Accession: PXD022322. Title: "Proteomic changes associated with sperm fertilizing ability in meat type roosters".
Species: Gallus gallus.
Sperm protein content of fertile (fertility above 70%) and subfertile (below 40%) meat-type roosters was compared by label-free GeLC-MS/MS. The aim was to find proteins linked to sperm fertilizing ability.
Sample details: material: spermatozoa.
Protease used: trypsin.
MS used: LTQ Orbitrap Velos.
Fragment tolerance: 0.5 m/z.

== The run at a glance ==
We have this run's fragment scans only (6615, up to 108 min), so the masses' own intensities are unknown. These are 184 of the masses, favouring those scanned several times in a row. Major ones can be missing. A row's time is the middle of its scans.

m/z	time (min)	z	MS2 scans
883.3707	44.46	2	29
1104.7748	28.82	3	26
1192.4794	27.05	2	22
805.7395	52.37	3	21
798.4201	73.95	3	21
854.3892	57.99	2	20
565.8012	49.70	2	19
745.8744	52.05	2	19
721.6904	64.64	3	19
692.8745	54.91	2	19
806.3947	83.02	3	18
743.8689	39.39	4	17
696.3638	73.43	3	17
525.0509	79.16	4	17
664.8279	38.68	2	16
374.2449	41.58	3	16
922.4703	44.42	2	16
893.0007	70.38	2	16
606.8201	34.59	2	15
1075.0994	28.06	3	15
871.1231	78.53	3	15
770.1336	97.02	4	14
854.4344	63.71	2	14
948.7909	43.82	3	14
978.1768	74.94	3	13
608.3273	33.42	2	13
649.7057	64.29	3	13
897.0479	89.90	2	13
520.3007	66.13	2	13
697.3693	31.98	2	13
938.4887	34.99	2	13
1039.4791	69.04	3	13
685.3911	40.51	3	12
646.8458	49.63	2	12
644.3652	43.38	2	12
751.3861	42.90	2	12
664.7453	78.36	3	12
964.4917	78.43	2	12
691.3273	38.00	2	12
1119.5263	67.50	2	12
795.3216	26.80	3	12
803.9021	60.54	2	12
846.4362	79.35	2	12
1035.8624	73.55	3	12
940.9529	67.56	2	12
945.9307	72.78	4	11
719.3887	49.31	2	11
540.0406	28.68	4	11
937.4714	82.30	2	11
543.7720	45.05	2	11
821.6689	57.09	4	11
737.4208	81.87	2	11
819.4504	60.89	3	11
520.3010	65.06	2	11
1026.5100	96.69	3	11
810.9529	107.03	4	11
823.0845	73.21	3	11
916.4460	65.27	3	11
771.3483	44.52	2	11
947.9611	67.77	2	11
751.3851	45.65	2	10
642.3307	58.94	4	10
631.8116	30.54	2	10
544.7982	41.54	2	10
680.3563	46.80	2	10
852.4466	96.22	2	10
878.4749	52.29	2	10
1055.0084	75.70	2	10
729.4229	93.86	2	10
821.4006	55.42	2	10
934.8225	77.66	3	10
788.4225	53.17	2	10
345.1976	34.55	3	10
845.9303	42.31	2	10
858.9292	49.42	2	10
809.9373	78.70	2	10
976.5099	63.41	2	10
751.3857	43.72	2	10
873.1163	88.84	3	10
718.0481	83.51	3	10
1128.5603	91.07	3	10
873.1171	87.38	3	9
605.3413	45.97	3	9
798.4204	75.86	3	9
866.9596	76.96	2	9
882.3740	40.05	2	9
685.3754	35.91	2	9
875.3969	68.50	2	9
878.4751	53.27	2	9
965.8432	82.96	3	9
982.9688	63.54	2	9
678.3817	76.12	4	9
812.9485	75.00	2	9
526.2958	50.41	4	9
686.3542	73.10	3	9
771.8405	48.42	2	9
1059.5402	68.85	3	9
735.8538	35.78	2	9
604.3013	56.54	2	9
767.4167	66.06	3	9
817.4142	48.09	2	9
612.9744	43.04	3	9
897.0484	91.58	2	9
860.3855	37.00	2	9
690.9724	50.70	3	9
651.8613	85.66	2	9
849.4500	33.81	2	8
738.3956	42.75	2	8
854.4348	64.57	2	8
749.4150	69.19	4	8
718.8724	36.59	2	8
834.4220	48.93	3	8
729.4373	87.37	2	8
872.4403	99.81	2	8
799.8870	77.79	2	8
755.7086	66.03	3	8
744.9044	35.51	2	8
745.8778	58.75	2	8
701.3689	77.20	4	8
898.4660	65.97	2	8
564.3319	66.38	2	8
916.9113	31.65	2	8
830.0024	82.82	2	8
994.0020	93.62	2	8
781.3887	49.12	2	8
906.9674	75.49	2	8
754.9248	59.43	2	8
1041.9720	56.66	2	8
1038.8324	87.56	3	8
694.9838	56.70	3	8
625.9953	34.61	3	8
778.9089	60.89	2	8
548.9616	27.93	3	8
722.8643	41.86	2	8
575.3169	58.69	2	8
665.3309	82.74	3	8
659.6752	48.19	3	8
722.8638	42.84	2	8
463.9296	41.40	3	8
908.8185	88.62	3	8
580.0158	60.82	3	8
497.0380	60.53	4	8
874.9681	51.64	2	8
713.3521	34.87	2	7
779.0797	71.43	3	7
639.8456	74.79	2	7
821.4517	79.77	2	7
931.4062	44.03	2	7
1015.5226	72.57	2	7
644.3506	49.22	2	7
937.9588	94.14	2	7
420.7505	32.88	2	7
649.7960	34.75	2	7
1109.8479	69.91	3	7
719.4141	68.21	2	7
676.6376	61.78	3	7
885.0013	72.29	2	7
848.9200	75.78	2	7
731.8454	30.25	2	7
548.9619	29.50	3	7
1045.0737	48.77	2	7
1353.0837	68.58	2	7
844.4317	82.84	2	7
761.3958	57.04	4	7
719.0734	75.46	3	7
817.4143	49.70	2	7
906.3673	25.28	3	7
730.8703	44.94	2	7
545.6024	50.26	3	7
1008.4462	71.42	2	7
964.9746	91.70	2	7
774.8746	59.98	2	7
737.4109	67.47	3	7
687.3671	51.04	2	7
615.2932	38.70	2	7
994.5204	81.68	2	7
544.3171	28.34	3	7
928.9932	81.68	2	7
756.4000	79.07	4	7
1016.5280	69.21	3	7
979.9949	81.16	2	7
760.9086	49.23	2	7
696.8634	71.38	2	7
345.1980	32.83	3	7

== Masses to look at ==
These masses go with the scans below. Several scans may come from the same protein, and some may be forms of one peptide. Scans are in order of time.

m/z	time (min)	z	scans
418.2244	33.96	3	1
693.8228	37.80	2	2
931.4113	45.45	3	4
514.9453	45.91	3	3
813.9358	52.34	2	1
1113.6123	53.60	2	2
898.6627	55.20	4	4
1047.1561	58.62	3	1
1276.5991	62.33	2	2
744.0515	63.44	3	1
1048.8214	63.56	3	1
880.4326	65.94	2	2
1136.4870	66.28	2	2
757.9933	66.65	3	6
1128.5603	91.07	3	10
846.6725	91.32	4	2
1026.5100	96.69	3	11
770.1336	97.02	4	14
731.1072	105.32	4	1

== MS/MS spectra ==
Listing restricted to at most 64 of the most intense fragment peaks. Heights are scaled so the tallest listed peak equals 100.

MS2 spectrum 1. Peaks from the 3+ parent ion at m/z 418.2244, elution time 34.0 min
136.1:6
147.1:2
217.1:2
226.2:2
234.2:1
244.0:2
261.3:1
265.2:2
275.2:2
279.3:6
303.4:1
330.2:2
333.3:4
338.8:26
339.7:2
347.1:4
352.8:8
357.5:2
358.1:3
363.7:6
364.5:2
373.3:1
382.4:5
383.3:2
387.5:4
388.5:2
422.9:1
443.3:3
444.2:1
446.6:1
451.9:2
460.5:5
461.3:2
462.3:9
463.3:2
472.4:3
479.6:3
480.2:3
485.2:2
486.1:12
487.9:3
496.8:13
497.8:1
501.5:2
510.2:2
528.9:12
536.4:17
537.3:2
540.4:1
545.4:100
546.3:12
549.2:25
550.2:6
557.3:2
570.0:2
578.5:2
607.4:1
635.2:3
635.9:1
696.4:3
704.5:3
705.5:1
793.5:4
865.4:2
Fragment assignments: [(333.3, "y3 +VSK"), (462.3, "y4 +E"), (549.2, "y5 +S"), (275.2, "y5 2+"), (696.4, "y6 +F"), (793.5, "y7 +P"), (496.8, "y9 2+ +KA"), (545.4, "y10 2+ +P"), (557.3, "b5"), (279.3, "b5 2+"), (704.5, "b6 +F"), (352.8, "b6 2+"), (536.4, "y10-H2O 2+"), (443.3, "b4-NH3"), (463.3, "y4 isotope"), (550.2, "y5 isotope"), (705.5, "b6 isotope")]
Candidates:
- YPKAPFSEVSK (prob. 0.99)
Protein: Albumin (ALB, P19121)

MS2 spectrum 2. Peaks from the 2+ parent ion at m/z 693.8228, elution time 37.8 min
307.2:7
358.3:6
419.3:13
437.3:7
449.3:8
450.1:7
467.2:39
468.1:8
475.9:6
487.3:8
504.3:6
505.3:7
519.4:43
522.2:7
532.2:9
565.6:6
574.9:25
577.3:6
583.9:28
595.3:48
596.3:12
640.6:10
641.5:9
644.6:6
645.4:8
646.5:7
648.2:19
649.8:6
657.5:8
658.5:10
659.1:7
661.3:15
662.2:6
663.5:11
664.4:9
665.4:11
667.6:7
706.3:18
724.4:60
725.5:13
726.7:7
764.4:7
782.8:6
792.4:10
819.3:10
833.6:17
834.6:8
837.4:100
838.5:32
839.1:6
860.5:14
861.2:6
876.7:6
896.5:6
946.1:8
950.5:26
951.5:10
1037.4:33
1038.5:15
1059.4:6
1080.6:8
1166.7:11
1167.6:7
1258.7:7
Fragment assignments: [(307.2, "y2 +C[+57.0215]K"), (467.2, "y3 +C[+57.0215]"), (595.3, "y4 +K"), (724.4, "y5 +E"), (837.4, "y6 +L"), (419.3, "y6 2+"), (950.5, "y7 +L"), (475.9, "y7 2+"), (1037.4, "y8 +S"), (519.4, "y8 2+"), (1166.7, "y9 +E"), (583.9, "y9 2+"), (665.4, "y10 2+ +Y"), (437.3, "b4"), (663.5, "b6 +LL"), (792.4, "b7 +E"), (1080.6, "b9 +KC[+57.0215]"), (449.3, "y3-H2O"), (577.3, "y4-H2O"), (706.3, "y5-H2O"), (819.3, "y6-H2O"), (574.9, "y9-H2O 2+"), (532.2, "b5-H2O"), (645.4, "b6-H2O"), (522.2, "a5"), (764.4, "a7"), (468.1, "y3 isotope"), (596.3, "y4 isotope"), (725.5, "y5 isotope"), (838.5, "y6 isotope"), (951.5, "y7 isotope"), (1038.5, "y8 isotope"), (1167.6, "y9 isotope")]
Candidates:
- GYESLLEKC[+57.0215]C[+57.0215]K (prob. 0.99)
Protein: Albumin (ALB, P19121)

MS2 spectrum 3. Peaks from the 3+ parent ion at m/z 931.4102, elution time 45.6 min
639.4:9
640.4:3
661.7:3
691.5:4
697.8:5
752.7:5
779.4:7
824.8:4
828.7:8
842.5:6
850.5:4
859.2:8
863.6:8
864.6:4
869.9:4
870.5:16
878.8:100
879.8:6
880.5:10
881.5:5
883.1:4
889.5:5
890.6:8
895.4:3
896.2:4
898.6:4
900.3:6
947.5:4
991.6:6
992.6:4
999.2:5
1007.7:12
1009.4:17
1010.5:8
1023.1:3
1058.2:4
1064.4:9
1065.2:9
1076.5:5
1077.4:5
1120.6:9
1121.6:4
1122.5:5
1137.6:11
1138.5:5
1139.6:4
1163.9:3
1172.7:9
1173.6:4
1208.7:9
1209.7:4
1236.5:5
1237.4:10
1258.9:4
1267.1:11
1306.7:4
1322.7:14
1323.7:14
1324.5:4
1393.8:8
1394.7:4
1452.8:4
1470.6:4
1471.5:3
Fragment assignments: [(639.4, "y5"), (880.5, "y7 +QL"), (1137.6, "y9 +QE"), (1208.7, "y10 +A"), (1322.7, "y11 +N"), (1393.8, "y12 +A"), (1007.7, "y17 2+"), (1064.4, "y18 2+ +N"), (1172.7, "y20 2+ +TD"), (779.4, "b6"), (947.5, "b8 +PA"), (1076.5, "b9 +E"), (1236.5, "b10 +C[+57.0215]"), (1470.6, "b12 +YA"), (828.7, "b14 2+ +NA"), (1267.1, "b21 2+"), (991.6, "y8-H2O"), (1120.6, "y9-NH3"), (640.4, "y5 isotope"), (881.5, "y7 isotope"), (1121.6, "y9-NH3 isotope"), (1138.5, "y9 isotope"), (1209.7, "y10 isotope"), (1394.7, "y12 isotope"), (1471.5, "b12 isotope")]
Candidates:
- C[+57.0215]C[+57.0215]KTDNPAEC[+57.0215]YANAQEQLNQHIK (prob. 0.99)
Protein: Albumin (ALB, P19121)

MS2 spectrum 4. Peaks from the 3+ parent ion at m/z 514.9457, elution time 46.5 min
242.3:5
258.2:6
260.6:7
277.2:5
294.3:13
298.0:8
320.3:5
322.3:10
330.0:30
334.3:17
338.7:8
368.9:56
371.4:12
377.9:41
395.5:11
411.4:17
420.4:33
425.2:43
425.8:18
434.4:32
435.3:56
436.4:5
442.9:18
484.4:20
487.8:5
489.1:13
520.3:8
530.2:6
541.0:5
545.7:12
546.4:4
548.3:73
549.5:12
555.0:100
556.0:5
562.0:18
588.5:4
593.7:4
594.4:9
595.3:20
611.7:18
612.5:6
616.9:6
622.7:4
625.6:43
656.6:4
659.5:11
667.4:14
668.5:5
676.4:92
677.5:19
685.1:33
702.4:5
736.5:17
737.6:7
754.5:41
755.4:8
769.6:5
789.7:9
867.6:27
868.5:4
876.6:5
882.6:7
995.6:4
Fragment assignments: [(322.3, "y2 +M[+15.9949]R"), (435.3, "y3 +I"), (548.3, "y4 +L"), (676.4, "y5 +Q"), (789.7, "y6 +I"), (395.5, "y6 2+"), (876.6, "y7 +S"), (625.6, "y10 2+ +PEF"), (294.3, "b2 +RH"), (520.3, "b4 +PE"), (667.4, "b5 +F"), (334.3, "b5 2+"), (754.5, "b6 +S"), (377.9, "b6 2+"), (867.6, "b7 +I"), (434.4, "b7 2+"), (995.6, "b8 +Q"), (555.0, "b9 2+ +L"), (611.7, "b10 2+ +I"), (685.1, "b11 2+ +M[+15.9949]"), (659.5, "y5-NH3"), (277.2, "b2-NH3"), (368.9, "b6-H2O 2+"), (436.4, "y3 isotope"), (549.5, "y4 isotope"), (668.5, "b5 isotope"), (677.5, "y5 isotope"), (755.4, "b6 isotope"), (868.5, "b7 isotope")]
Candidates:
- RHPEFSIQLIM[+15.9949]R (prob. 0.99)
Protein: Albumin (ALB, P19121)

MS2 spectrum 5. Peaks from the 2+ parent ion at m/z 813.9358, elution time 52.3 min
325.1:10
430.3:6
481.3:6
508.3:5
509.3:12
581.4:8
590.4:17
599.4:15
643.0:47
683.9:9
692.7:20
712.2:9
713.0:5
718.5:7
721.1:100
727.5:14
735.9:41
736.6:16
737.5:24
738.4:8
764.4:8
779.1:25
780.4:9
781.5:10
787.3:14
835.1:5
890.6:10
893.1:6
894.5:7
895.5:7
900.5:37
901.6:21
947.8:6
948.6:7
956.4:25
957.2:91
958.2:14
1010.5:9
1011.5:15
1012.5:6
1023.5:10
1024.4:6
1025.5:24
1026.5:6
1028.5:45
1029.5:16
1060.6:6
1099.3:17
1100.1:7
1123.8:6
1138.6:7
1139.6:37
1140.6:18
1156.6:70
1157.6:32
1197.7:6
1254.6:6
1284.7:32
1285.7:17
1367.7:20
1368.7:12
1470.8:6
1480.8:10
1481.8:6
Fragment assignments: [(430.3, "y4"), (590.4, "y5 +C[+57.0215]"), (737.5, "y6 +F"), (900.5, "y7 +Y"), (1028.5, "y8 +Q"), (1156.6, "y9 +Q"), (1284.7, "y10 +K"), (643.0, "y10 2+"), (692.7, "y11 2+ +V"), (1470.8, "y12 +S"), (735.9, "y12 2+"), (599.4, "b6"), (727.5, "b7 +Q"), (890.6, "b8 +Y"), (1197.7, "b10 +FC[+57.0215]"), (1254.6, "b11 +G"), (1367.7, "b12 +I"), (1480.8, "b13 +L"), (1011.5, "y8-NH3"), (1138.6, "y9-H2O"), (1139.6, "y9-NH3"), (325.1, "b4-H2O"), (581.4, "b6-H2O"), (738.4, "y6 isotope"), (901.6, "y7 isotope"), (1012.5, "y8-NH3 isotope"), (1029.5, "y8 isotope"), (1140.6, "y9-NH3 isotope"), (1157.6, "y9 isotope"), (1285.7, "y10 isotope"), (1368.7, "b12 isotope"), (1481.8, "b13 isotope")]
Candidates:
- GVSVKQQYFC[+57.0215]GILK (prob. 0.99)
Protein: Albumin (ALB, P19121)

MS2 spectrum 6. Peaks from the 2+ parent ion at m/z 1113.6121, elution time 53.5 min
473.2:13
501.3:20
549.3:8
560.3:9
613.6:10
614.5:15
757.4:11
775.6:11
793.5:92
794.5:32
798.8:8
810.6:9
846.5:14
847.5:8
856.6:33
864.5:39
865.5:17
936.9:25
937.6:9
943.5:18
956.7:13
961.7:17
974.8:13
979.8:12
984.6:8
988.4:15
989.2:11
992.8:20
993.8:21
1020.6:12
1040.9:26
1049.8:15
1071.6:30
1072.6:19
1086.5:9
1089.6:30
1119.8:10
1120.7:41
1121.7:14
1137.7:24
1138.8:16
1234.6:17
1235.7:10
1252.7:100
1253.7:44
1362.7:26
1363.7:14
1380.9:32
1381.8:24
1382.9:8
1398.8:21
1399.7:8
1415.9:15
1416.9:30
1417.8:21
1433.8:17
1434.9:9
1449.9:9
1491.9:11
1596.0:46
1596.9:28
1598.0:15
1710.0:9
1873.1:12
Fragment assignments: [(549.3, "y5"), (793.5, "y7 +PF"), (864.5, "y8 +A"), (1089.6, "y10 +PK"), (1252.7, "y11 +Y"), (1380.9, "y12 +K"), (1596.0, "y14 +SQ"), (936.9, "y16 2+ +YL"), (1049.8, "y18 2+ +LI"), (846.5, "b7"), (1137.7, "b9 +KY"), (1433.8, "b12 +PKA"), (775.6, "y7-H2O"), (501.3, "b4-NH3"), (614.5, "b5-NH3"), (956.7, "b8-H2O"), (1119.8, "b9-H2O"), (1120.7, "b9-NH3"), (1415.9, "b12-H2O"), (1416.9, "b12-NH3"), (1362.7, "b11 or y12-H2O"), (794.5, "y7 isotope"), (865.5, "y8 isotope"), (1121.7, "b9-NH3 isotope"), (1138.8, "b9 isotope"), (1253.7, "y11 isotope"), (1381.8, "y12 isotope"), (1417.8, "b12-NH3 isotope"), (1434.9, "b12 isotope"), (1596.9, "y14 isotope")]
Candidates:
- QLIYLSQKYPKAPFSEVSK (prob. 0.99)
Protein: Albumin (ALB, P19121)

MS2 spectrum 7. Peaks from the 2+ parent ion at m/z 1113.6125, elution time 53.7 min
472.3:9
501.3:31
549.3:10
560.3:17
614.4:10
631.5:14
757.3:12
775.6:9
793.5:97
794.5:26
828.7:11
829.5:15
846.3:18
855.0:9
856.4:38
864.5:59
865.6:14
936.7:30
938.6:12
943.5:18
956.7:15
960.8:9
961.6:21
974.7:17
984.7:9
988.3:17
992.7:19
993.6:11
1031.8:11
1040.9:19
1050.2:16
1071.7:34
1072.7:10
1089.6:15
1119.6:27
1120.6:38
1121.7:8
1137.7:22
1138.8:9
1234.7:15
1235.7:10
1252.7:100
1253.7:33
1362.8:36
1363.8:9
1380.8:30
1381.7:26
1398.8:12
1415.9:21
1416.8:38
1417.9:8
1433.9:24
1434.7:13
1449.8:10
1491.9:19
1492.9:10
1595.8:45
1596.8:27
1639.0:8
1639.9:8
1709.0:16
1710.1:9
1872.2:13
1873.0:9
Same precursor as scan 6 and at about the same time. Shared peaks include that scan's y5, y7, y8, y10, y11, y12, y14 and y16 2+.
Fragment assignments: [(549.3, "y5"), (793.5, "y7 +PF"), (864.5, "y8 +A"), (1089.6, "y10 +PK"), (1252.7, "y11 +Y"), (1380.8, "y12 +K"), (1595.8, "y14 +SQ"), (1709.0, "y15 +L"), (855.0, "y15 2+"), (1872.2, "y16 +Y"), (936.7, "y16 2+"), (631.5, "b5"), (974.7, "b8 +SQK"), (1137.7, "b9 +Y"), (1234.7, "b10 +P"), (1362.8, "b11 +K"), (1433.9, "b12 +A"), (501.3, "b4-NH3"), (614.4, "b5-NH3"), (829.5, "b7-NH3"), (956.7, "b8-H2O"), (1119.6, "b9-H2O"), (1120.6, "b9-NH3"), (1415.9, "b12-H2O"), (1416.8, "b12-NH3"), (794.5, "y7 isotope"), (865.6, "y8 isotope"), (1121.7, "b9-NH3 isotope"), (1138.8, "b9 isotope"), (1253.7, "y11 isotope"), (1381.7, "y12 isotope"), (1417.9, "b12-NH3 isotope"), (1434.7, "b12 isotope"), (1596.8, "y14 isotope"), (1710.1, "y15 isotope"), (1873.0, "y16 isotope")]
Candidates:
- QLIYLSQKYPKAPFSEVSK (prob. 0.99)
Protein: Albumin (ALB, P19121)

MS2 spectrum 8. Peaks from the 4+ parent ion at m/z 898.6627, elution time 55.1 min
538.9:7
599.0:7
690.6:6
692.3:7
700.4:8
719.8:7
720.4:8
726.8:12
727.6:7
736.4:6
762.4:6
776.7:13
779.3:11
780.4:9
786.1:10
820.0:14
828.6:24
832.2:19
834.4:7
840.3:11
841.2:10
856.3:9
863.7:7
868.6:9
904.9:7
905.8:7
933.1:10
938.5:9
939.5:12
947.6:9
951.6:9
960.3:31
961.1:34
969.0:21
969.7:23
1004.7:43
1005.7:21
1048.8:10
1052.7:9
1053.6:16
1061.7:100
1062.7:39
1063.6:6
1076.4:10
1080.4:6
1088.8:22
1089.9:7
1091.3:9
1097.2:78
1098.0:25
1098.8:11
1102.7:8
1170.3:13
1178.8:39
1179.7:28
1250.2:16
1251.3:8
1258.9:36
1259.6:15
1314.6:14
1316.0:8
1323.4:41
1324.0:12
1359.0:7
Against scan 3, the neutral mass is about 799.41 Da heavier. Shared peaks include scan 3's b6, b8, b9 and b14 2+.
Fragment assignments: [(599.0, "y10 2+"), (719.8, "y12 2+ +NQ"), (776.7, "y13 2+ +L"), (904.9, "y15 2+ +EQ"), (969.0, "y16 2+ +Q"), (1004.7, "y17 2+ +A"), (1061.7, "y18 2+ +N"), (1097.2, "y19 2+ +A"), (1178.8, "y20 2+ +Y"), (1258.9, "y21 2+ +C[+57.0215]"), (1323.4, "y22 2+ +E"), (1359.0, "y23 2+ +A"), (1048.8, "y27 3+"), (1091.3, "y28 3+ +K"), (779.3, "b6"), (947.6, "b8 +PA"), (1076.4, "b9 +E"), (538.9, "b9 2+"), (700.4, "b11 2+ +C[+57.0215]Y"), (828.6, "b14 2+ +ANA"), (1324.0, "b22 2+"), (762.4, "b6-NH3")]
Candidates:
- C[+57.0215]C[+57.0215]KTDNPAEC[+57.0215]YANAQEQLNQHIKETQDVVK (prob. 0.99)
Protein: Albumin (ALB, P19121)

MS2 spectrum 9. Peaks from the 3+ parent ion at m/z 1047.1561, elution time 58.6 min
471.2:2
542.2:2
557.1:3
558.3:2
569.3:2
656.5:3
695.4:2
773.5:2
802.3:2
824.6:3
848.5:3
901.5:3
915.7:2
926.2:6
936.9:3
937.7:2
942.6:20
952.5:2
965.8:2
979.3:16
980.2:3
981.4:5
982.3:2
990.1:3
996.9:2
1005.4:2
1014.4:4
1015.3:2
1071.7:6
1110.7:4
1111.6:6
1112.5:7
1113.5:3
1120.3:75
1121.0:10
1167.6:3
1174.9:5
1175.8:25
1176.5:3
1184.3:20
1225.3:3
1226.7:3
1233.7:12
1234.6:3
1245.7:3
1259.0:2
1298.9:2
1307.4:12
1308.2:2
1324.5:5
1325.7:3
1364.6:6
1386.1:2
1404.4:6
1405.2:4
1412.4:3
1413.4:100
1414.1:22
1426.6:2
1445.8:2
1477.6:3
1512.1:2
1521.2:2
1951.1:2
Fragment assignments: [(952.5, "y7"), (1112.5, "y8 +C[+57.0215]"), (1225.3, "y9 +I"), (1324.5, "y10 +V"), (990.1, "y16 2+"), (1071.7, "y17 2+ +Y"), (1120.3, "y18 2+ +P"), (1184.3, "y19 2+ +Q"), (1233.7, "y20 2+ +V"), (1364.6, "y22 2+ +DF"), (1413.4, "y23 2+ +P"), (942.6, "y23 3+"), (773.5, "b7"), (901.5, "b8 +Q"), (1175.8, "y19-NH3 2+"), (979.3, "y24-H2O 3+"), (1005.4, "b18-H2O 2+"), (1307.4, "y21 2+ or y10-NH3"), (1113.5, "y8 isotope")]
Candidates:
- VSQPDFVQPYQRPASDVIC[+57.0215]QEYQDNR (prob. 0.99)
Protein: Albumin (ALB, P19121)

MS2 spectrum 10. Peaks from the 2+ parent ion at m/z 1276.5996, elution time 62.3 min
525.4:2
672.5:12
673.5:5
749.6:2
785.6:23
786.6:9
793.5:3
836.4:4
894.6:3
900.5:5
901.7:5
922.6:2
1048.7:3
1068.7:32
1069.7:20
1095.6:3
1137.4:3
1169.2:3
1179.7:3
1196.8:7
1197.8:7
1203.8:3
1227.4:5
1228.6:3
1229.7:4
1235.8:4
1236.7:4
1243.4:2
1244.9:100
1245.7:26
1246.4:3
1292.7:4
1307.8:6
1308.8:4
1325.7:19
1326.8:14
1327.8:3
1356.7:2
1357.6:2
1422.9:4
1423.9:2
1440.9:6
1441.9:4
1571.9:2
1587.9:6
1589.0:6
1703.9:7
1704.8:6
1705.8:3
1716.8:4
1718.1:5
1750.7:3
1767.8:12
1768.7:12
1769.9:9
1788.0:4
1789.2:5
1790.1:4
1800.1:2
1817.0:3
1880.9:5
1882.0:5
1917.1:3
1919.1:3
Fragment assignments: [(672.5, "y6"), (785.6, "y7 +L"), (900.5, "y8 +D"), (1068.7, "y10 +PA"), (1196.8, "y11 +K"), (1325.7, "y12 +E"), (1440.9, "y13 +D"), (1587.9, "y14 +F"), (1788.0, "y16 +AE"), (894.6, "y16 2+"), (1917.1, "y17 +E"), (1169.2, "y20 2+ +C[+57.0215]IM[+15.9949]"), (836.4, "b7"), (1356.7, "b11"), (1767.8, "b15"), (1880.9, "b16 +L"), (1179.7, "y11-NH3"), (1307.8, "y12-H2O"), (1422.9, "y13-H2O"), (1095.6, "b9-NH3"), (1750.7, "b15-NH3"), (673.5, "y6 isotope"), (786.6, "y7 isotope"), (1069.7, "y10 isotope"), (1197.8, "y11 isotope"), (1326.8, "y12 isotope"), (1357.6, "b11 isotope"), (1441.9, "y13 isotope"), (1589.0, "y14 isotope"), (1768.7, "b15 isotope"), (1789.2, "y16 isotope"), (1882.0, "b16 isotope")]
Candidates:
- SQC[+57.0215]IM[+15.9949]EAEFDEKPADLPSLVEK (prob. 0.99)
Protein: Albumin (ALB, P19121)

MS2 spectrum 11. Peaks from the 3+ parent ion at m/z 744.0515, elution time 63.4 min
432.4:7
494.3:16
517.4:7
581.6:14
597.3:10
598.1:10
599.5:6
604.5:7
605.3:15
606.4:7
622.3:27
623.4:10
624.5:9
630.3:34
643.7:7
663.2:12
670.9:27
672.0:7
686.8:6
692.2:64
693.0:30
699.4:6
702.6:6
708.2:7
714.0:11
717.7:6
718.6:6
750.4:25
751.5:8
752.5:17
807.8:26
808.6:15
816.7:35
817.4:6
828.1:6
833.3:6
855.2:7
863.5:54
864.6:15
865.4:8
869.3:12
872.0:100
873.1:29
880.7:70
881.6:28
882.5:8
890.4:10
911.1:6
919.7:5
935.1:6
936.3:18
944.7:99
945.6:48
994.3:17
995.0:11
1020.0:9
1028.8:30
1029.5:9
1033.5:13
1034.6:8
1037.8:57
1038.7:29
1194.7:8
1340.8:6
Relative to scan 5, this peptide measures about 603.28 Da heavier. Recurring here: scan 5's b8. Moved by the same mass, divided by the ion's charge: scan 5's y4 to 1033.5 (y9 here), y6 to 1340.8 (y11 here), y10 2+ to 944.7 (y15 2+ here), y11 2+ to 994.3 (y16 2+ here), y12 2+ to 1037.8 (y17 2+ here).
Fragment assignments: [(494.3, "y4"), (622.3, "y5 +Q"), (750.4, "y6 +K"), (863.5, "y7 +L"), (432.4, "y7 2+"), (1033.5, "y9 +GI"), (517.4, "y9 2+"), (597.3, "y10 2+ +C[+57.0215]"), (1340.8, "y11 +F"), (670.9, "y11 2+"), (752.5, "y12 2+ +Y"), (816.7, "y13 2+ +Q"), (880.7, "y14 2+ +Q"), (944.7, "y15 2+ +K"), (630.3, "y15 3+"), (994.3, "y16 2+ +V"), (663.2, "y16 3+"), (1037.8, "y17 2+ +S"), (692.2, "y17 3+"), (890.4, "b8"), (869.3, "b15 2+"), (1028.8, "b18 2+ +FGD"), (605.3, "y5-NH3"), (606.4, "y5-NH3 isotope"), (623.4, "y5 isotope"), (751.5, "y6 isotope"), (864.6, "y7 isotope"), (1034.6, "y9 isotope")]
Candidates:
- GVSVKQQYFC[+57.0215]GILKQFGDR (prob. 0.99)
Protein: Albumin (ALB, P19121)

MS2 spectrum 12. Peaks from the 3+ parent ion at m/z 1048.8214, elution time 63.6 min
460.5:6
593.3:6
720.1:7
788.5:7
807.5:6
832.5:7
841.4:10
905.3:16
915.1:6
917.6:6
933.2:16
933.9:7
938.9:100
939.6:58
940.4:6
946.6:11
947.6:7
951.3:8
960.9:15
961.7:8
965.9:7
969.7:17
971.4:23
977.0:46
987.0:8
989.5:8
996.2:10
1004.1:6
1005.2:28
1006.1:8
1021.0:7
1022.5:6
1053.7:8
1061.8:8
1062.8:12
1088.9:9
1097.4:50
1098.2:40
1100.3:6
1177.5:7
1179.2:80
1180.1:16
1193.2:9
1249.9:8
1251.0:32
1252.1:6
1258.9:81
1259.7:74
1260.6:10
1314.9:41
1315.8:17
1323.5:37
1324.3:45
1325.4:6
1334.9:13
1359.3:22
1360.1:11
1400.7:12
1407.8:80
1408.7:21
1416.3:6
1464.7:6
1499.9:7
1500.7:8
Fragment assignments: [(946.6, "y8"), (841.4, "y14 2+"), (905.3, "y15 2+ +E"), (969.7, "y16 2+ +Q"), (1005.2, "y17 2+ +A"), (1097.4, "y19 2+ +AN"), (1179.2, "y20 2+ +Y"), (1258.9, "y21 2+ +C[+57.0215]"), (1323.5, "y22 2+ +E"), (1359.3, "y23 2+ +A"), (1407.8, "y24 2+ +P"), (938.9, "y24 3+"), (977.0, "y25 3+ +N"), (951.3, "b8"), (1022.5, "b9 +A"), (1100.3, "b19 2+"), (1400.7, "b24 2+"), (1499.9, "b26 2+ +VV"), (996.2, "y17-H2O 2+"), (965.9, "b17-H2O 2+"), (947.6, "y8 isotope")]
Candidates:
- TDNPAEC[+57.0215]YANAQEQLN[+0.9840]QHIKETQDVVK (prob. 0.30)
- TDNPAEC[+57.0215]YANAQEQLNQHIKETQ[+0.9840]DVVK (prob. 0.20)
- TDNPAEC[+57.0215]YANAQEQ[+0.9840]LNQHIKETQDVVK (prob. 0.15)
- TDNPAEC[+57.0215]YANAQEQLNQ[+0.9840]HIKETQDVVK (prob. 0.15)
Localization is not certain.
Protein: Albumin (ALB, P19121), if the peptide is right

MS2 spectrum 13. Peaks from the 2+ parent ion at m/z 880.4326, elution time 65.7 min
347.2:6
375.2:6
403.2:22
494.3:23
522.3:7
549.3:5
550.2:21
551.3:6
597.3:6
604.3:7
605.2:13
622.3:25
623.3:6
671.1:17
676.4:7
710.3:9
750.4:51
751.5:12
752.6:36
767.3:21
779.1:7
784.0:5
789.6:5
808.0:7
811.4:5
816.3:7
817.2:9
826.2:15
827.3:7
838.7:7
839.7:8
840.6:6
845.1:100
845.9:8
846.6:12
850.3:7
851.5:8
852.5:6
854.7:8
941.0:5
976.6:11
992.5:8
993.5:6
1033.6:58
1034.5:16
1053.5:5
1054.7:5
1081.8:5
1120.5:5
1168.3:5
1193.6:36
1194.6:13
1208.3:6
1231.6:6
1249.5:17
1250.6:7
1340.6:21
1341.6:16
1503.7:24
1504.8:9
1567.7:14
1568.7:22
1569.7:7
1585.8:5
Against scan 11, the neutral mass is about 470.28 Da lighter. Shared peaks include scan 11's y4, y5, y6, y9, y10 2+, y11, y11 2+ and y12 2+.
Fragment assignments: [(347.2, "y3 +GDR"), (494.3, "y4 +F"), (622.3, "y5 +Q"), (750.4, "y6 +K"), (976.6, "y8 +IL"), (1033.6, "y9 +G"), (1193.6, "y10 +C[+57.0215]"), (597.3, "y10 2+"), (1340.6, "y11 +F"), (671.1, "y11 2+"), (1503.7, "y12 +Y"), (752.6, "y12 2+"), (1585.8, "b13"), (604.3, "y5-H2O"), (605.2, "y5-NH3"), (403.2, "b3-NH3"), (549.3, "b4-H2O"), (550.2, "b4-NH3"), (710.3, "b5-NH3"), (767.3, "b6-NH3"), (992.5, "b8-H2O"), (1120.5, "b9-H2O"), (1567.7, "b13-H2O"), (1568.7, "b13-NH3"), (551.3, "b4-NH3 isotope"), (623.3, "y5 isotope"), (751.5, "y6 isotope"), (1034.5, "y9 isotope"), (1194.6, "y10 isotope"), (1341.6, "y11 isotope"), (1504.8, "y12 isotope"), (1569.7, "b13-NH3 isotope")]
Candidates:
- QQYFC[+57.0215]GILKQFGDR (prob. 0.99)
Protein: Albumin (ALB, P19121)

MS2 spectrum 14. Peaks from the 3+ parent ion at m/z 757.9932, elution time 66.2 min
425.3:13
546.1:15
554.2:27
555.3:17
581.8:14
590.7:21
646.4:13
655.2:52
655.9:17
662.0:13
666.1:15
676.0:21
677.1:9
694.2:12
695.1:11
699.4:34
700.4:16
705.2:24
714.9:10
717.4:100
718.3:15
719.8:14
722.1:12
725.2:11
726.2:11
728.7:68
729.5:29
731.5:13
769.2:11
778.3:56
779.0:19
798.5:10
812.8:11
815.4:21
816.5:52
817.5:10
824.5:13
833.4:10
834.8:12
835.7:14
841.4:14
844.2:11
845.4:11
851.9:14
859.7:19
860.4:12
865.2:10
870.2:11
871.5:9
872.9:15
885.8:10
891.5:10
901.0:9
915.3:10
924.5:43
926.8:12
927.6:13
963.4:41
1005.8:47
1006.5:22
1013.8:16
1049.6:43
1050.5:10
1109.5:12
Fragment assignments: [(425.3, "y3 +YSR"), (554.2, "y4 +E"), (717.4, "y5 +Y"), (816.5, "y6 +V"), (963.4, "y7 +F"), (655.9, "y10 2+ +M[+15.9949]AE"), (815.4, "b8"), (1109.5, "b10 +FM[+15.9949]"), (590.7, "b11 2+ +A"), (655.2, "b12 2+ +E"), (728.7, "b13 2+ +F"), (778.3, "b14 2+ +V"), (924.5, "b16 2+ +YE"), (1005.8, "b17 2+ +Y"), (1049.6, "b18 2+ +S"), (718.3, "y5 isotope"), (817.5, "y6 isotope")]
Candidates:
- SFEAGHDAFM[+15.9949]AEFVYEYSR (prob. 0.99)
Protein: Albumin (ALB, P19121)

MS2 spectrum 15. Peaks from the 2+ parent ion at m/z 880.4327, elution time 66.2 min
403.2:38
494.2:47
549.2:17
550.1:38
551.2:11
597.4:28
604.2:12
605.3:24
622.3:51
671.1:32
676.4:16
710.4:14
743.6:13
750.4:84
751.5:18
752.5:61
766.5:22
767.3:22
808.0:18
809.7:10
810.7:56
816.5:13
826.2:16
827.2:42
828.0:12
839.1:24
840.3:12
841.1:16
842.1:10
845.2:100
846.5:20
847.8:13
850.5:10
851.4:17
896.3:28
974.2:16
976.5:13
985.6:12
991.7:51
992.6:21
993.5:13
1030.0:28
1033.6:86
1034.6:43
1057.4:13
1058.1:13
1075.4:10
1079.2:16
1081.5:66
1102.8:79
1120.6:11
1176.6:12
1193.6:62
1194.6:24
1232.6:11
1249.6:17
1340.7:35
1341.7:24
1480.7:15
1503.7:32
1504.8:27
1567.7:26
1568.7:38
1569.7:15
The same precursor as scan 13. The peaks in common include scan 13's y8, y9, y10, y10 2+, y11, y11 2+, y12 and y12 2+.
Fragment assignments: [(494.2, "y4"), (622.3, "y5 +Q"), (750.4, "y6 +K"), (976.5, "y8 +IL"), (1033.6, "y9 +G"), (1193.6, "y10 +C[+57.0215]"), (597.4, "y10 2+"), (1340.7, "y11 +F"), (671.1, "y11 2+"), (1503.7, "y12 +Y"), (752.5, "y12 2+"), (816.5, "y13 2+ +Q"), (604.2, "y5-H2O"), (605.3, "y5-NH3"), (1176.6, "y10-NH3"), (403.2, "b3-NH3"), (549.2, "b4-H2O"), (550.1, "b4-NH3"), (1120.6, "b9-H2O"), (1249.6, "b10-NH3"), (1567.7, "b13-H2O"), (1568.7, "b13-NH3"), (551.2, "b4-NH3 isotope"), (751.5, "y6 isotope"), (1034.6, "y9 isotope"), (1194.6, "y10 isotope"), (1341.7, "y11 isotope"), (1504.8, "y12 isotope"), (1569.7, "b13-NH3 isotope")]
Candidates:
- QQYFC[+57.0215]GILKQFGDR (prob. 0.99)
Protein: Albumin (ALB, P19121)

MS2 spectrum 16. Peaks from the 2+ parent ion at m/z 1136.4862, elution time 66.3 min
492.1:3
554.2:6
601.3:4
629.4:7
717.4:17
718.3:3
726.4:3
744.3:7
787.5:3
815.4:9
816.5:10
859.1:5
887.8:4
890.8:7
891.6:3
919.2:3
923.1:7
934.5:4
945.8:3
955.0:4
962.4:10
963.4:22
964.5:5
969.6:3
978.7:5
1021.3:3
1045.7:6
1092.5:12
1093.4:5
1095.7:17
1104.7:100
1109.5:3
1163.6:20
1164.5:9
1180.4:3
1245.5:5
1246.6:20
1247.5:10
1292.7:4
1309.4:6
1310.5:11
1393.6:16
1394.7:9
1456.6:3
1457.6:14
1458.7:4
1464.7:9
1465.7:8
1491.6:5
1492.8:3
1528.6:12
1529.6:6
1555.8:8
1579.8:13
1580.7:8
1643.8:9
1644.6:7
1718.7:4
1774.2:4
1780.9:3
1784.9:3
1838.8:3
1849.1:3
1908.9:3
The same neutral mass as scan 14, in a different charge state and at about the same time. Shared peaks include that scan's b8, b10, y4, y5, y6 and y7.
Fragment assignments: [(554.2, "y4"), (717.4, "y5 +Y"), (816.5, "y6 +V"), (963.4, "y7 +F"), (1092.5, "y8 +E"), (1163.6, "y9 +A"), (1310.5, "y10 +M[+15.9949]"), (1457.6, "y11 +F"), (1528.6, "y12 +A"), (1643.8, "y13 +D"), (1780.9, "y14 +H"), (890.8, "y14 2+"), (1908.9, "y16 +AG"), (955.0, "y16 2+"), (492.1, "b5"), (629.4, "b6 +H"), (744.3, "b7 +D"), (815.4, "b8 +A"), (962.4, "b9 +F"), (1109.5, "b10 +M[+15.9949]"), (1180.4, "b11 +A"), (1309.4, "b12 +E"), (1456.6, "b13 +F"), (1555.8, "b14 +V"), (1718.7, "b15 +Y"), (1292.7, "y10-H2O"), (726.4, "b7-H2O"), (601.3, "a6"), (787.5, "a8"), (934.5, "a9"), (718.3, "y5 isotope"), (964.5, "y7 isotope"), (1093.4, "y8 isotope"), (1164.5, "y9 isotope"), (1458.7, "y11 isotope"), (1529.6, "y12 isotope")]
Candidates:
- SFEAGHDAFM[+15.9949]AEFVYEYSR (prob. 0.99)
Protein: Albumin (ALB, P19121)

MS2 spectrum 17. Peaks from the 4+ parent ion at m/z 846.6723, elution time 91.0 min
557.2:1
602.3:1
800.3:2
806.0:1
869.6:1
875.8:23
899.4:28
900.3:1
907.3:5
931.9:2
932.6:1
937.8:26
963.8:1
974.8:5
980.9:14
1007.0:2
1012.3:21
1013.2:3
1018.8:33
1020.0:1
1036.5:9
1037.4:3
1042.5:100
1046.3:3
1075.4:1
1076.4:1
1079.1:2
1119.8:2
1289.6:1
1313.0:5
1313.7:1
Fragment assignments: [(907.3, "y15 2+"), (1012.3, "y17 2+ +PL"), (1119.8, "y19 2+ +SK"), (1313.0, "y22 2+ +PEC[+57.0215]"), (875.8, "y22 3+"), (899.4, "y23 3+ +A"), (937.8, "y24 3+ +D"), (980.9, "y25 3+ +E"), (1018.8, "y26 3+ +N"), (1042.5, "y27 3+ +A"), (1036.5, "y27-H2O 3+ or y27-NH3 3+")]
Candidates:
- C[+57.0215]VANEDAPEC[+57.0215]SKPLPSIILDEIC[+57.0215]QVEKLR (prob. 0.99)
Protein: Albumin (ALB, P19121)

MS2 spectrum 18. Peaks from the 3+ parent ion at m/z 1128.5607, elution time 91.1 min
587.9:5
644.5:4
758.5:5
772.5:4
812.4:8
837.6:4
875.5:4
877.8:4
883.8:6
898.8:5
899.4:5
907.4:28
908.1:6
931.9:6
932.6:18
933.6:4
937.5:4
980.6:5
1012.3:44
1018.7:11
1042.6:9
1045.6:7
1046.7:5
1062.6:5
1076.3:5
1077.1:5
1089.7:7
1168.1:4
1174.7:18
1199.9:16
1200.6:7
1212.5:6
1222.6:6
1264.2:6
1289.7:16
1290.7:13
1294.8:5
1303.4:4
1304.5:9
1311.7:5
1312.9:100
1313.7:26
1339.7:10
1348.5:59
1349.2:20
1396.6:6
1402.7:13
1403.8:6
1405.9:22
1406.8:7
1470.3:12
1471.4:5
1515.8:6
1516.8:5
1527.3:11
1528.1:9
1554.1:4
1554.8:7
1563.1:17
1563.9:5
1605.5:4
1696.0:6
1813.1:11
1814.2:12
The same neutral mass as scan 17, at another charge and at about the same time. The peaks in common include scan 17's y15 2+, y17 2+, y22 2+, y26 3+ and y27 3+.
Fragment assignments: [(644.5, "y5"), (772.5, "y6 +Q"), (932.6, "y7 +C[+57.0215]"), (1045.6, "y8 +I"), (1174.7, "y9 +E"), (587.9, "y9 2+"), (1289.7, "y10 +D"), (1402.7, "y11 +L"), (1515.8, "y12 +I"), (758.5, "y12 2+"), (1813.1, "y15 +PSI"), (907.4, "y15 2+"), (1012.3, "y17 2+ +PL"), (1076.3, "y18 2+ +K"), (1199.9, "y20 2+ +C[+57.0215]S"), (1264.2, "y21 2+ +E"), (1312.9, "y22 2+ +P"), (1348.5, "y23 2+ +A"), (1405.9, "y24 2+ +D"), (1470.3, "y25 2+ +E"), (1527.3, "y26 2+ +N"), (1018.7, "y26 3+"), (1563.1, "y27 2+ +A"), (1042.6, "y27 3+"), (1605.5, "b28 2+"), (1339.7, "y23-NH3 2+ or y23-H2O 2+"), (933.6, "y7 isotope"), (1046.7, "y8 isotope"), (1290.7, "y10 isotope"), (1403.8, "y11 isotope"), (1516.8, "y12 isotope"), (1814.2, "y15 isotope")]
Candidates:
- C[+57.0215]VANEDAPEC[+57.0215]SKPLPSIILDEIC[+57.0215]QVEKLR (prob. 0.99)
Protein: Albumin (ALB, P19121)

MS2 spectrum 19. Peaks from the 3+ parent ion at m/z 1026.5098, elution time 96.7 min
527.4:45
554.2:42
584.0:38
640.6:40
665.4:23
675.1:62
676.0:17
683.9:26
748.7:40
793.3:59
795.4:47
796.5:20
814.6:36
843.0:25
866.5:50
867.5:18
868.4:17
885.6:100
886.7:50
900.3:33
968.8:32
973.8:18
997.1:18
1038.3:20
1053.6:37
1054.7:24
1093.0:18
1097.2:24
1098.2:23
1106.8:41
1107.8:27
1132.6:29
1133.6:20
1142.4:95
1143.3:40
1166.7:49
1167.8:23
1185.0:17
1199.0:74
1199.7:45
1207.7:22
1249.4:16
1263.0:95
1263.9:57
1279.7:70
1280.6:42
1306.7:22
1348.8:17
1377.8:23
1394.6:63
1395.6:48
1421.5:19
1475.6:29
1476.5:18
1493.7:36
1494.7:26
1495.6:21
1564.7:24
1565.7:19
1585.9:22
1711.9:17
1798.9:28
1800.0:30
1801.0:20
Fragment assignments: [(554.2, "y4"), (795.4, "y6 +LQ"), (866.5, "y7 +A"), (1394.6, "y11"), (1493.7, "y12 +V"), (1564.7, "y13 +A"), (1711.9, "y14 +F"), (1097.2, "y19 2+"), (814.6, "b6"), (885.6, "b7 +A"), (1053.6, "b9 +PA"), (527.4, "b9 2+"), (1166.7, "b10 +I"), (584.0, "b10 2+"), (683.9, "b12 2+ +LS"), (793.3, "b14 2+ +FA"), (1798.9, "b16 +VD"), (973.8, "b17 2+ +F"), (1038.3, "b18 2+ +E"), (1106.8, "b19 2+ +H"), (1142.4, "b20 2+ +A"), (1199.0, "b21 2+ +L"), (1263.0, "b22 2+ +Q"), (1306.7, "b23 2+ +S"), (1475.6, "y12-H2O"), (1348.8, "b12-H2O"), (640.6, "b11 2+ or y10 2+"), (900.3, "b16 2+ or y15 2+"), (1132.6, "y9 or y20 2+"), (1279.7, "b11 or y10"), (886.7, "b7 isotope"), (1054.7, "b9 isotope"), (1167.8, "b10 isotope"), (1395.6, "y11 isotope"), (1476.5, "y12-H2O isotope"), (1494.7, "y12 isotope"), (1565.7, "y13 isotope"), (1800.0, "b16 isotope")]
Candidates:
- RHPFLYAPAILSFAVDFEHALQSC[+57.0215]C[+57.0215]K (prob. 0.99)
Protein: Albumin (ALB, P19121)

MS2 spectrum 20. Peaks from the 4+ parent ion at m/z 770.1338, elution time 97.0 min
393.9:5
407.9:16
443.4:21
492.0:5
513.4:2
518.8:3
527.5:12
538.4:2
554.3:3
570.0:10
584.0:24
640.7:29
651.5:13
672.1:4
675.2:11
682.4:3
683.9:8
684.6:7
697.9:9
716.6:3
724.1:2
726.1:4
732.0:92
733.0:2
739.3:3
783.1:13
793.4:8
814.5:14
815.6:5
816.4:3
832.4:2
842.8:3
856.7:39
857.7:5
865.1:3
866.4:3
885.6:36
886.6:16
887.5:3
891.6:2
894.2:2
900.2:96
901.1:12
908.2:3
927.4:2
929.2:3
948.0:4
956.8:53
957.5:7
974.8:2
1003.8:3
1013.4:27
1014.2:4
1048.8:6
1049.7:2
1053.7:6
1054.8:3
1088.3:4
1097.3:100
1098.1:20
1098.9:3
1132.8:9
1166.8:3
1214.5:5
The same neutral mass as scan 19, in a different charge state and at about the same time. Recurring here: that scan's b9 2+, b10, b10 2+, b12 2+, b14 2+, y4, y7 and y19 2+.
Fragment assignments: [(554.3, "y4"), (682.4, "y5 +Q"), (866.4, "y7 +AL"), (697.9, "y11 2+"), (783.1, "y13 2+ +AV"), (856.7, "y14 2+ +F"), (956.8, "y16 2+ +LS"), (1013.4, "y17 2+ +I"), (1048.8, "y18 2+ +A"), (1097.3, "y19 2+ +P"), (732.0, "y19 3+"), (1132.8, "y20 2+ +A"), (538.4, "b4"), (651.5, "b5 +L"), (814.5, "b6 +Y"), (407.9, "b6 2+"), (885.6, "b7 +A"), (443.4, "b7 2+"), (1053.7, "b9 +PA"), (527.5, "b9 2+"), (1166.8, "b10 +I"), (584.0, "b10 2+"), (683.9, "b12 2+ +LS"), (793.4, "b14 2+ +FA"), (640.7, "b11 2+ or y10 2+"), (900.2, "y15 2+ or b16 2+"), (815.6, "b6 isotope"), (886.6, "b7 isotope"), (1054.8, "b9 isotope")]
Candidates:
- RHPFLYAPAILSFAVDFEHALQSC[+57.0215]C[+57.0215]K (prob. 0.99)
Protein: Albumin (ALB, P19121)

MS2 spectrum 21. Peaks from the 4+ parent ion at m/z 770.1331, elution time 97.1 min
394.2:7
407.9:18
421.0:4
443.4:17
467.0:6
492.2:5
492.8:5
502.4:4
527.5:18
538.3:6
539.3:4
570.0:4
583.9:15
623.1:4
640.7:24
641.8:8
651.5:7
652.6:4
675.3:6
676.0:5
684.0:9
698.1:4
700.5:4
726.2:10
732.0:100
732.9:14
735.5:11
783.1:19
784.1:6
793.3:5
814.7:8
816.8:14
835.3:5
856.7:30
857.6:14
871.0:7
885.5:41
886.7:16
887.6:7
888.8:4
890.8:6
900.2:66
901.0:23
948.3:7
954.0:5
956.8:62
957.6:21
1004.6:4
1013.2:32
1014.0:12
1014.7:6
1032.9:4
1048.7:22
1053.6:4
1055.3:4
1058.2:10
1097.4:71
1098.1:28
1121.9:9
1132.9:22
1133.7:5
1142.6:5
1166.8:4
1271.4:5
The same precursor as scan 20 and at about the same time. The peaks in common include scan 20's b12 2+, y13 2+, y14 2+, y16 2+, y17 2+, y18 2+, y19 2+ and y19 3+.
Fragment assignments: [(502.4, "y8 2+"), (783.1, "y13 2+"), (856.7, "y14 2+ +F"), (956.8, "y16 2+ +LS"), (1013.2, "y17 2+ +I"), (1048.7, "y18 2+ +A"), (1097.4, "y19 2+ +P"), (732.0, "y19 3+"), (538.3, "b4"), (651.5, "b5 +L"), (814.7, "b6 +Y"), (407.9, "b6 2+"), (885.5, "b7 +A"), (443.4, "b7 2+"), (1053.6, "b9 +PA"), (527.5, "b9 2+"), (1166.8, "b10 +I"), (583.9, "b10 2+"), (684.0, "b12 2+ +LS"), (640.7, "b11 2+ or y10 2+"), (900.2, "b16 2+ or y15 2+"), (1098.1, "b19-NH3 2+ or b19-H2O 2+"), (652.6, "b5 isotope"), (886.7, "b7 isotope")]
Candidates:
- RHPFLYAPAILSFAVDFEHALQSC[+57.0215]C[+57.0215]K (prob. 0.99)
Protein: Albumin (ALB, P19121)

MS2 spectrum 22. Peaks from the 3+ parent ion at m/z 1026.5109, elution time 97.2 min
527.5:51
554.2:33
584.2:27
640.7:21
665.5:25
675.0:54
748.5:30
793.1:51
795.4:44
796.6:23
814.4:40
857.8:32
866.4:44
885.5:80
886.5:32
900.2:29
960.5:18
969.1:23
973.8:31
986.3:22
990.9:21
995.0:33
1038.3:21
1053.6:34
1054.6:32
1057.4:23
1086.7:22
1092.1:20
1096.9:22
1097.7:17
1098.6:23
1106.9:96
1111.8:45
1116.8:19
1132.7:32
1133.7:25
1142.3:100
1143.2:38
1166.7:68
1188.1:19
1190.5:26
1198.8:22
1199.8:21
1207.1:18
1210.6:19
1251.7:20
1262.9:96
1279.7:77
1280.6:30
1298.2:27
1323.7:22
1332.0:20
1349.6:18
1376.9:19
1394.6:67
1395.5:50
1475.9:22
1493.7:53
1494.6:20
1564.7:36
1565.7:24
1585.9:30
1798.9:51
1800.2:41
Same precursor as scan 19. Recurring here: that scan's b22 2+, y4, y6, y7, y11, y12, y13 and y19 2+.
Fragment assignments: [(554.2, "y4"), (795.4, "y6 +LQ"), (866.4, "y7 +A"), (1394.6, "y11"), (1493.7, "y12 +V"), (1564.7, "y13 +A"), (1096.9, "y19 2+"), (1132.7, "y20 2+ +A"), (814.4, "b6"), (885.5, "b7 +A"), (1053.6, "b9 +PA"), (527.5, "b9 2+"), (1166.7, "b10 +I"), (584.2, "b10 2+"), (793.1, "b14 2+"), (973.8, "b17 2+ +VDF"), (1038.3, "b18 2+ +E"), (1106.9, "b19 2+ +H"), (1142.3, "b20 2+ +A"), (1198.8, "b21 2+ +L"), (1262.9, "b22 2+ +Q"), (748.5, "b13-H2O 2+"), (1251.7, "a11"), (640.7, "b11 2+ or y10 2+"), (900.2, "b16 2+ or y15 2+"), (1279.7, "y10 or b11"), (1798.9, "b16 or y15"), (796.6, "y6 isotope"), (886.5, "b7 isotope"), (1395.5, "y11 isotope"), (1494.6, "y12 isotope"), (1565.7, "y13 isotope")]
Candidates:
- RHPFLYAPAILSFAVDFEHALQSC[+57.0215]C[+57.0215]K (prob. 0.99)
Protein: Albumin (ALB, P19121)

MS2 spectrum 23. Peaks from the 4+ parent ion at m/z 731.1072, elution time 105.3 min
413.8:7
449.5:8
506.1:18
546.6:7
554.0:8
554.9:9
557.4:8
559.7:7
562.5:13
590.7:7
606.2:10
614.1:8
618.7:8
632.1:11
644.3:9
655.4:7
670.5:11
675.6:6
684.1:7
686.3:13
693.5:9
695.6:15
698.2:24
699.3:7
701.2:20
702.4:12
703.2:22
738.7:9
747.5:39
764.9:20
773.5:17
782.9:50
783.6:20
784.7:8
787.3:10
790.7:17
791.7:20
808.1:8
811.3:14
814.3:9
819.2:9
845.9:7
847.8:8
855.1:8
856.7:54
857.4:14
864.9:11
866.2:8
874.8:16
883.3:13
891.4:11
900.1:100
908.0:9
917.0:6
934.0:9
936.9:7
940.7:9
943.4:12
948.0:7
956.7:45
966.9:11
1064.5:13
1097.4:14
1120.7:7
Compared with scan 21, this peptide measures about 156.10 Da lighter. Shared peaks include scan 21's y13 2+, y14 2+, y16 2+ and y19 2+. Moved by the same mass, divided by the ion's charge: scan 21's b10 2+ to 506.1 (b9 2+ here), b12 2+ to 606.2 (b11 2+ here).
Fragment assignments: [(554.0, "y4"), (747.5, "y12 2+"), (782.9, "y13 2+ +A"), (856.7, "y14 2+ +F"), (900.1, "y15 2+ +S"), (956.7, "y16 2+ +L"), (1097.4, "y19 2+ +PAI"), (413.8, "b7 2+"), (506.1, "b9 2+ +AI"), (562.5, "b10 2+ +L"), (606.2, "b11 2+ +S"), (764.9, "b14 2+ +FAV"), (686.3, "b18 3+"), (1064.5, "b19 2+ +A"), (1120.7, "b20 2+ +L"), (670.5, "b12-H2O 2+")]
Candidates:
- HPFLYAPAILSFAVDFEHALQSC[+57.0215]C[+57.0215]K (prob. 0.98)
Protein: Albumin (ALB, P19121)

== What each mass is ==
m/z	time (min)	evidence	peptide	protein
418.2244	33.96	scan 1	YPKAPFSEVSK	ALB
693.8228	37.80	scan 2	GYESLLEKC[+57.0215]C[+57.0215]K	ALB
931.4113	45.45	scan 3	C[+57.0215]C[+57.0215]KTDNPAEC[+57.0215]YANAQEQLNQHIK	ALB
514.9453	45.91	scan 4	RHPEFSIQLIM[+15.9949]R	ALB
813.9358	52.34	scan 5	GVSVKQQYFC[+57.0215]GILK	ALB
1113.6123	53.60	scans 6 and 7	QLIYLSQKYPKAPFSEVSK	ALB
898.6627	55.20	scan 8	C[+57.0215]C[+57.0215]KTDNPAEC[+57.0215]YANAQEQLNQHIKETQDVVK	ALB
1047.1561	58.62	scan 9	VSQPDFVQPYQRPASDVIC[+57.0215]QEYQDNR	ALB
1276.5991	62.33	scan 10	SQC[+57.0215]IM[+15.9949]EAEFDEKPADLPSLVEK	ALB
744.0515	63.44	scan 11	GVSVKQQYFC[+57.0215]GILKQFGDR	ALB
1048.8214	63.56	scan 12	TDNPAEC[+57.0215]YANAQEQLN[+0.9840]QHIKETQDVVK (only a guess)	ALB, if the peptide is right
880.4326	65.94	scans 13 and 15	QQYFC[+57.0215]GILKQFGDR	ALB
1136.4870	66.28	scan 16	SFEAGHDAFM[+15.9949]AEFVYEYSR	ALB
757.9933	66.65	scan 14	SFEAGHDAFM[+15.9949]AEFVYEYSR	ALB
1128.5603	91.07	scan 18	C[+57.0215]VANEDAPEC[+57.0215]SKPLPSIILDEIC[+57.0215]QVEKLR	ALB
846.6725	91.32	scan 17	C[+57.0215]VANEDAPEC[+57.0215]SKPLPSIILDEIC[+57.0215]QVEKLR	ALB
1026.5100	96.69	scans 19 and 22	RHPFLYAPAILSFAVDFEHALQSC[+57.0215]C[+57.0215]K	ALB
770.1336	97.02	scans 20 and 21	RHPFLYAPAILSFAVDFEHALQSC[+57.0215]C[+57.0215]K	ALB
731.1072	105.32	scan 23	HPFLYAPAILSFAVDFEHALQSC[+57.0215]C[+57.0215]K	ALB

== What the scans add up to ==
- Scans 1, 2, 3, 4, 5, 6, 7, 8, 9, 10, 11, 13, 14, 15, 16, 17, 18, 19, 20, 21, 22 and 23: 15 peptides of Albumin (ALB, P19121). These scans cover residues 80-108, 134-159, 173-198, 219-237, 243-261, 315-336, 346-376 and 380-417 of its 615 residues. Scan 12 may belong here too.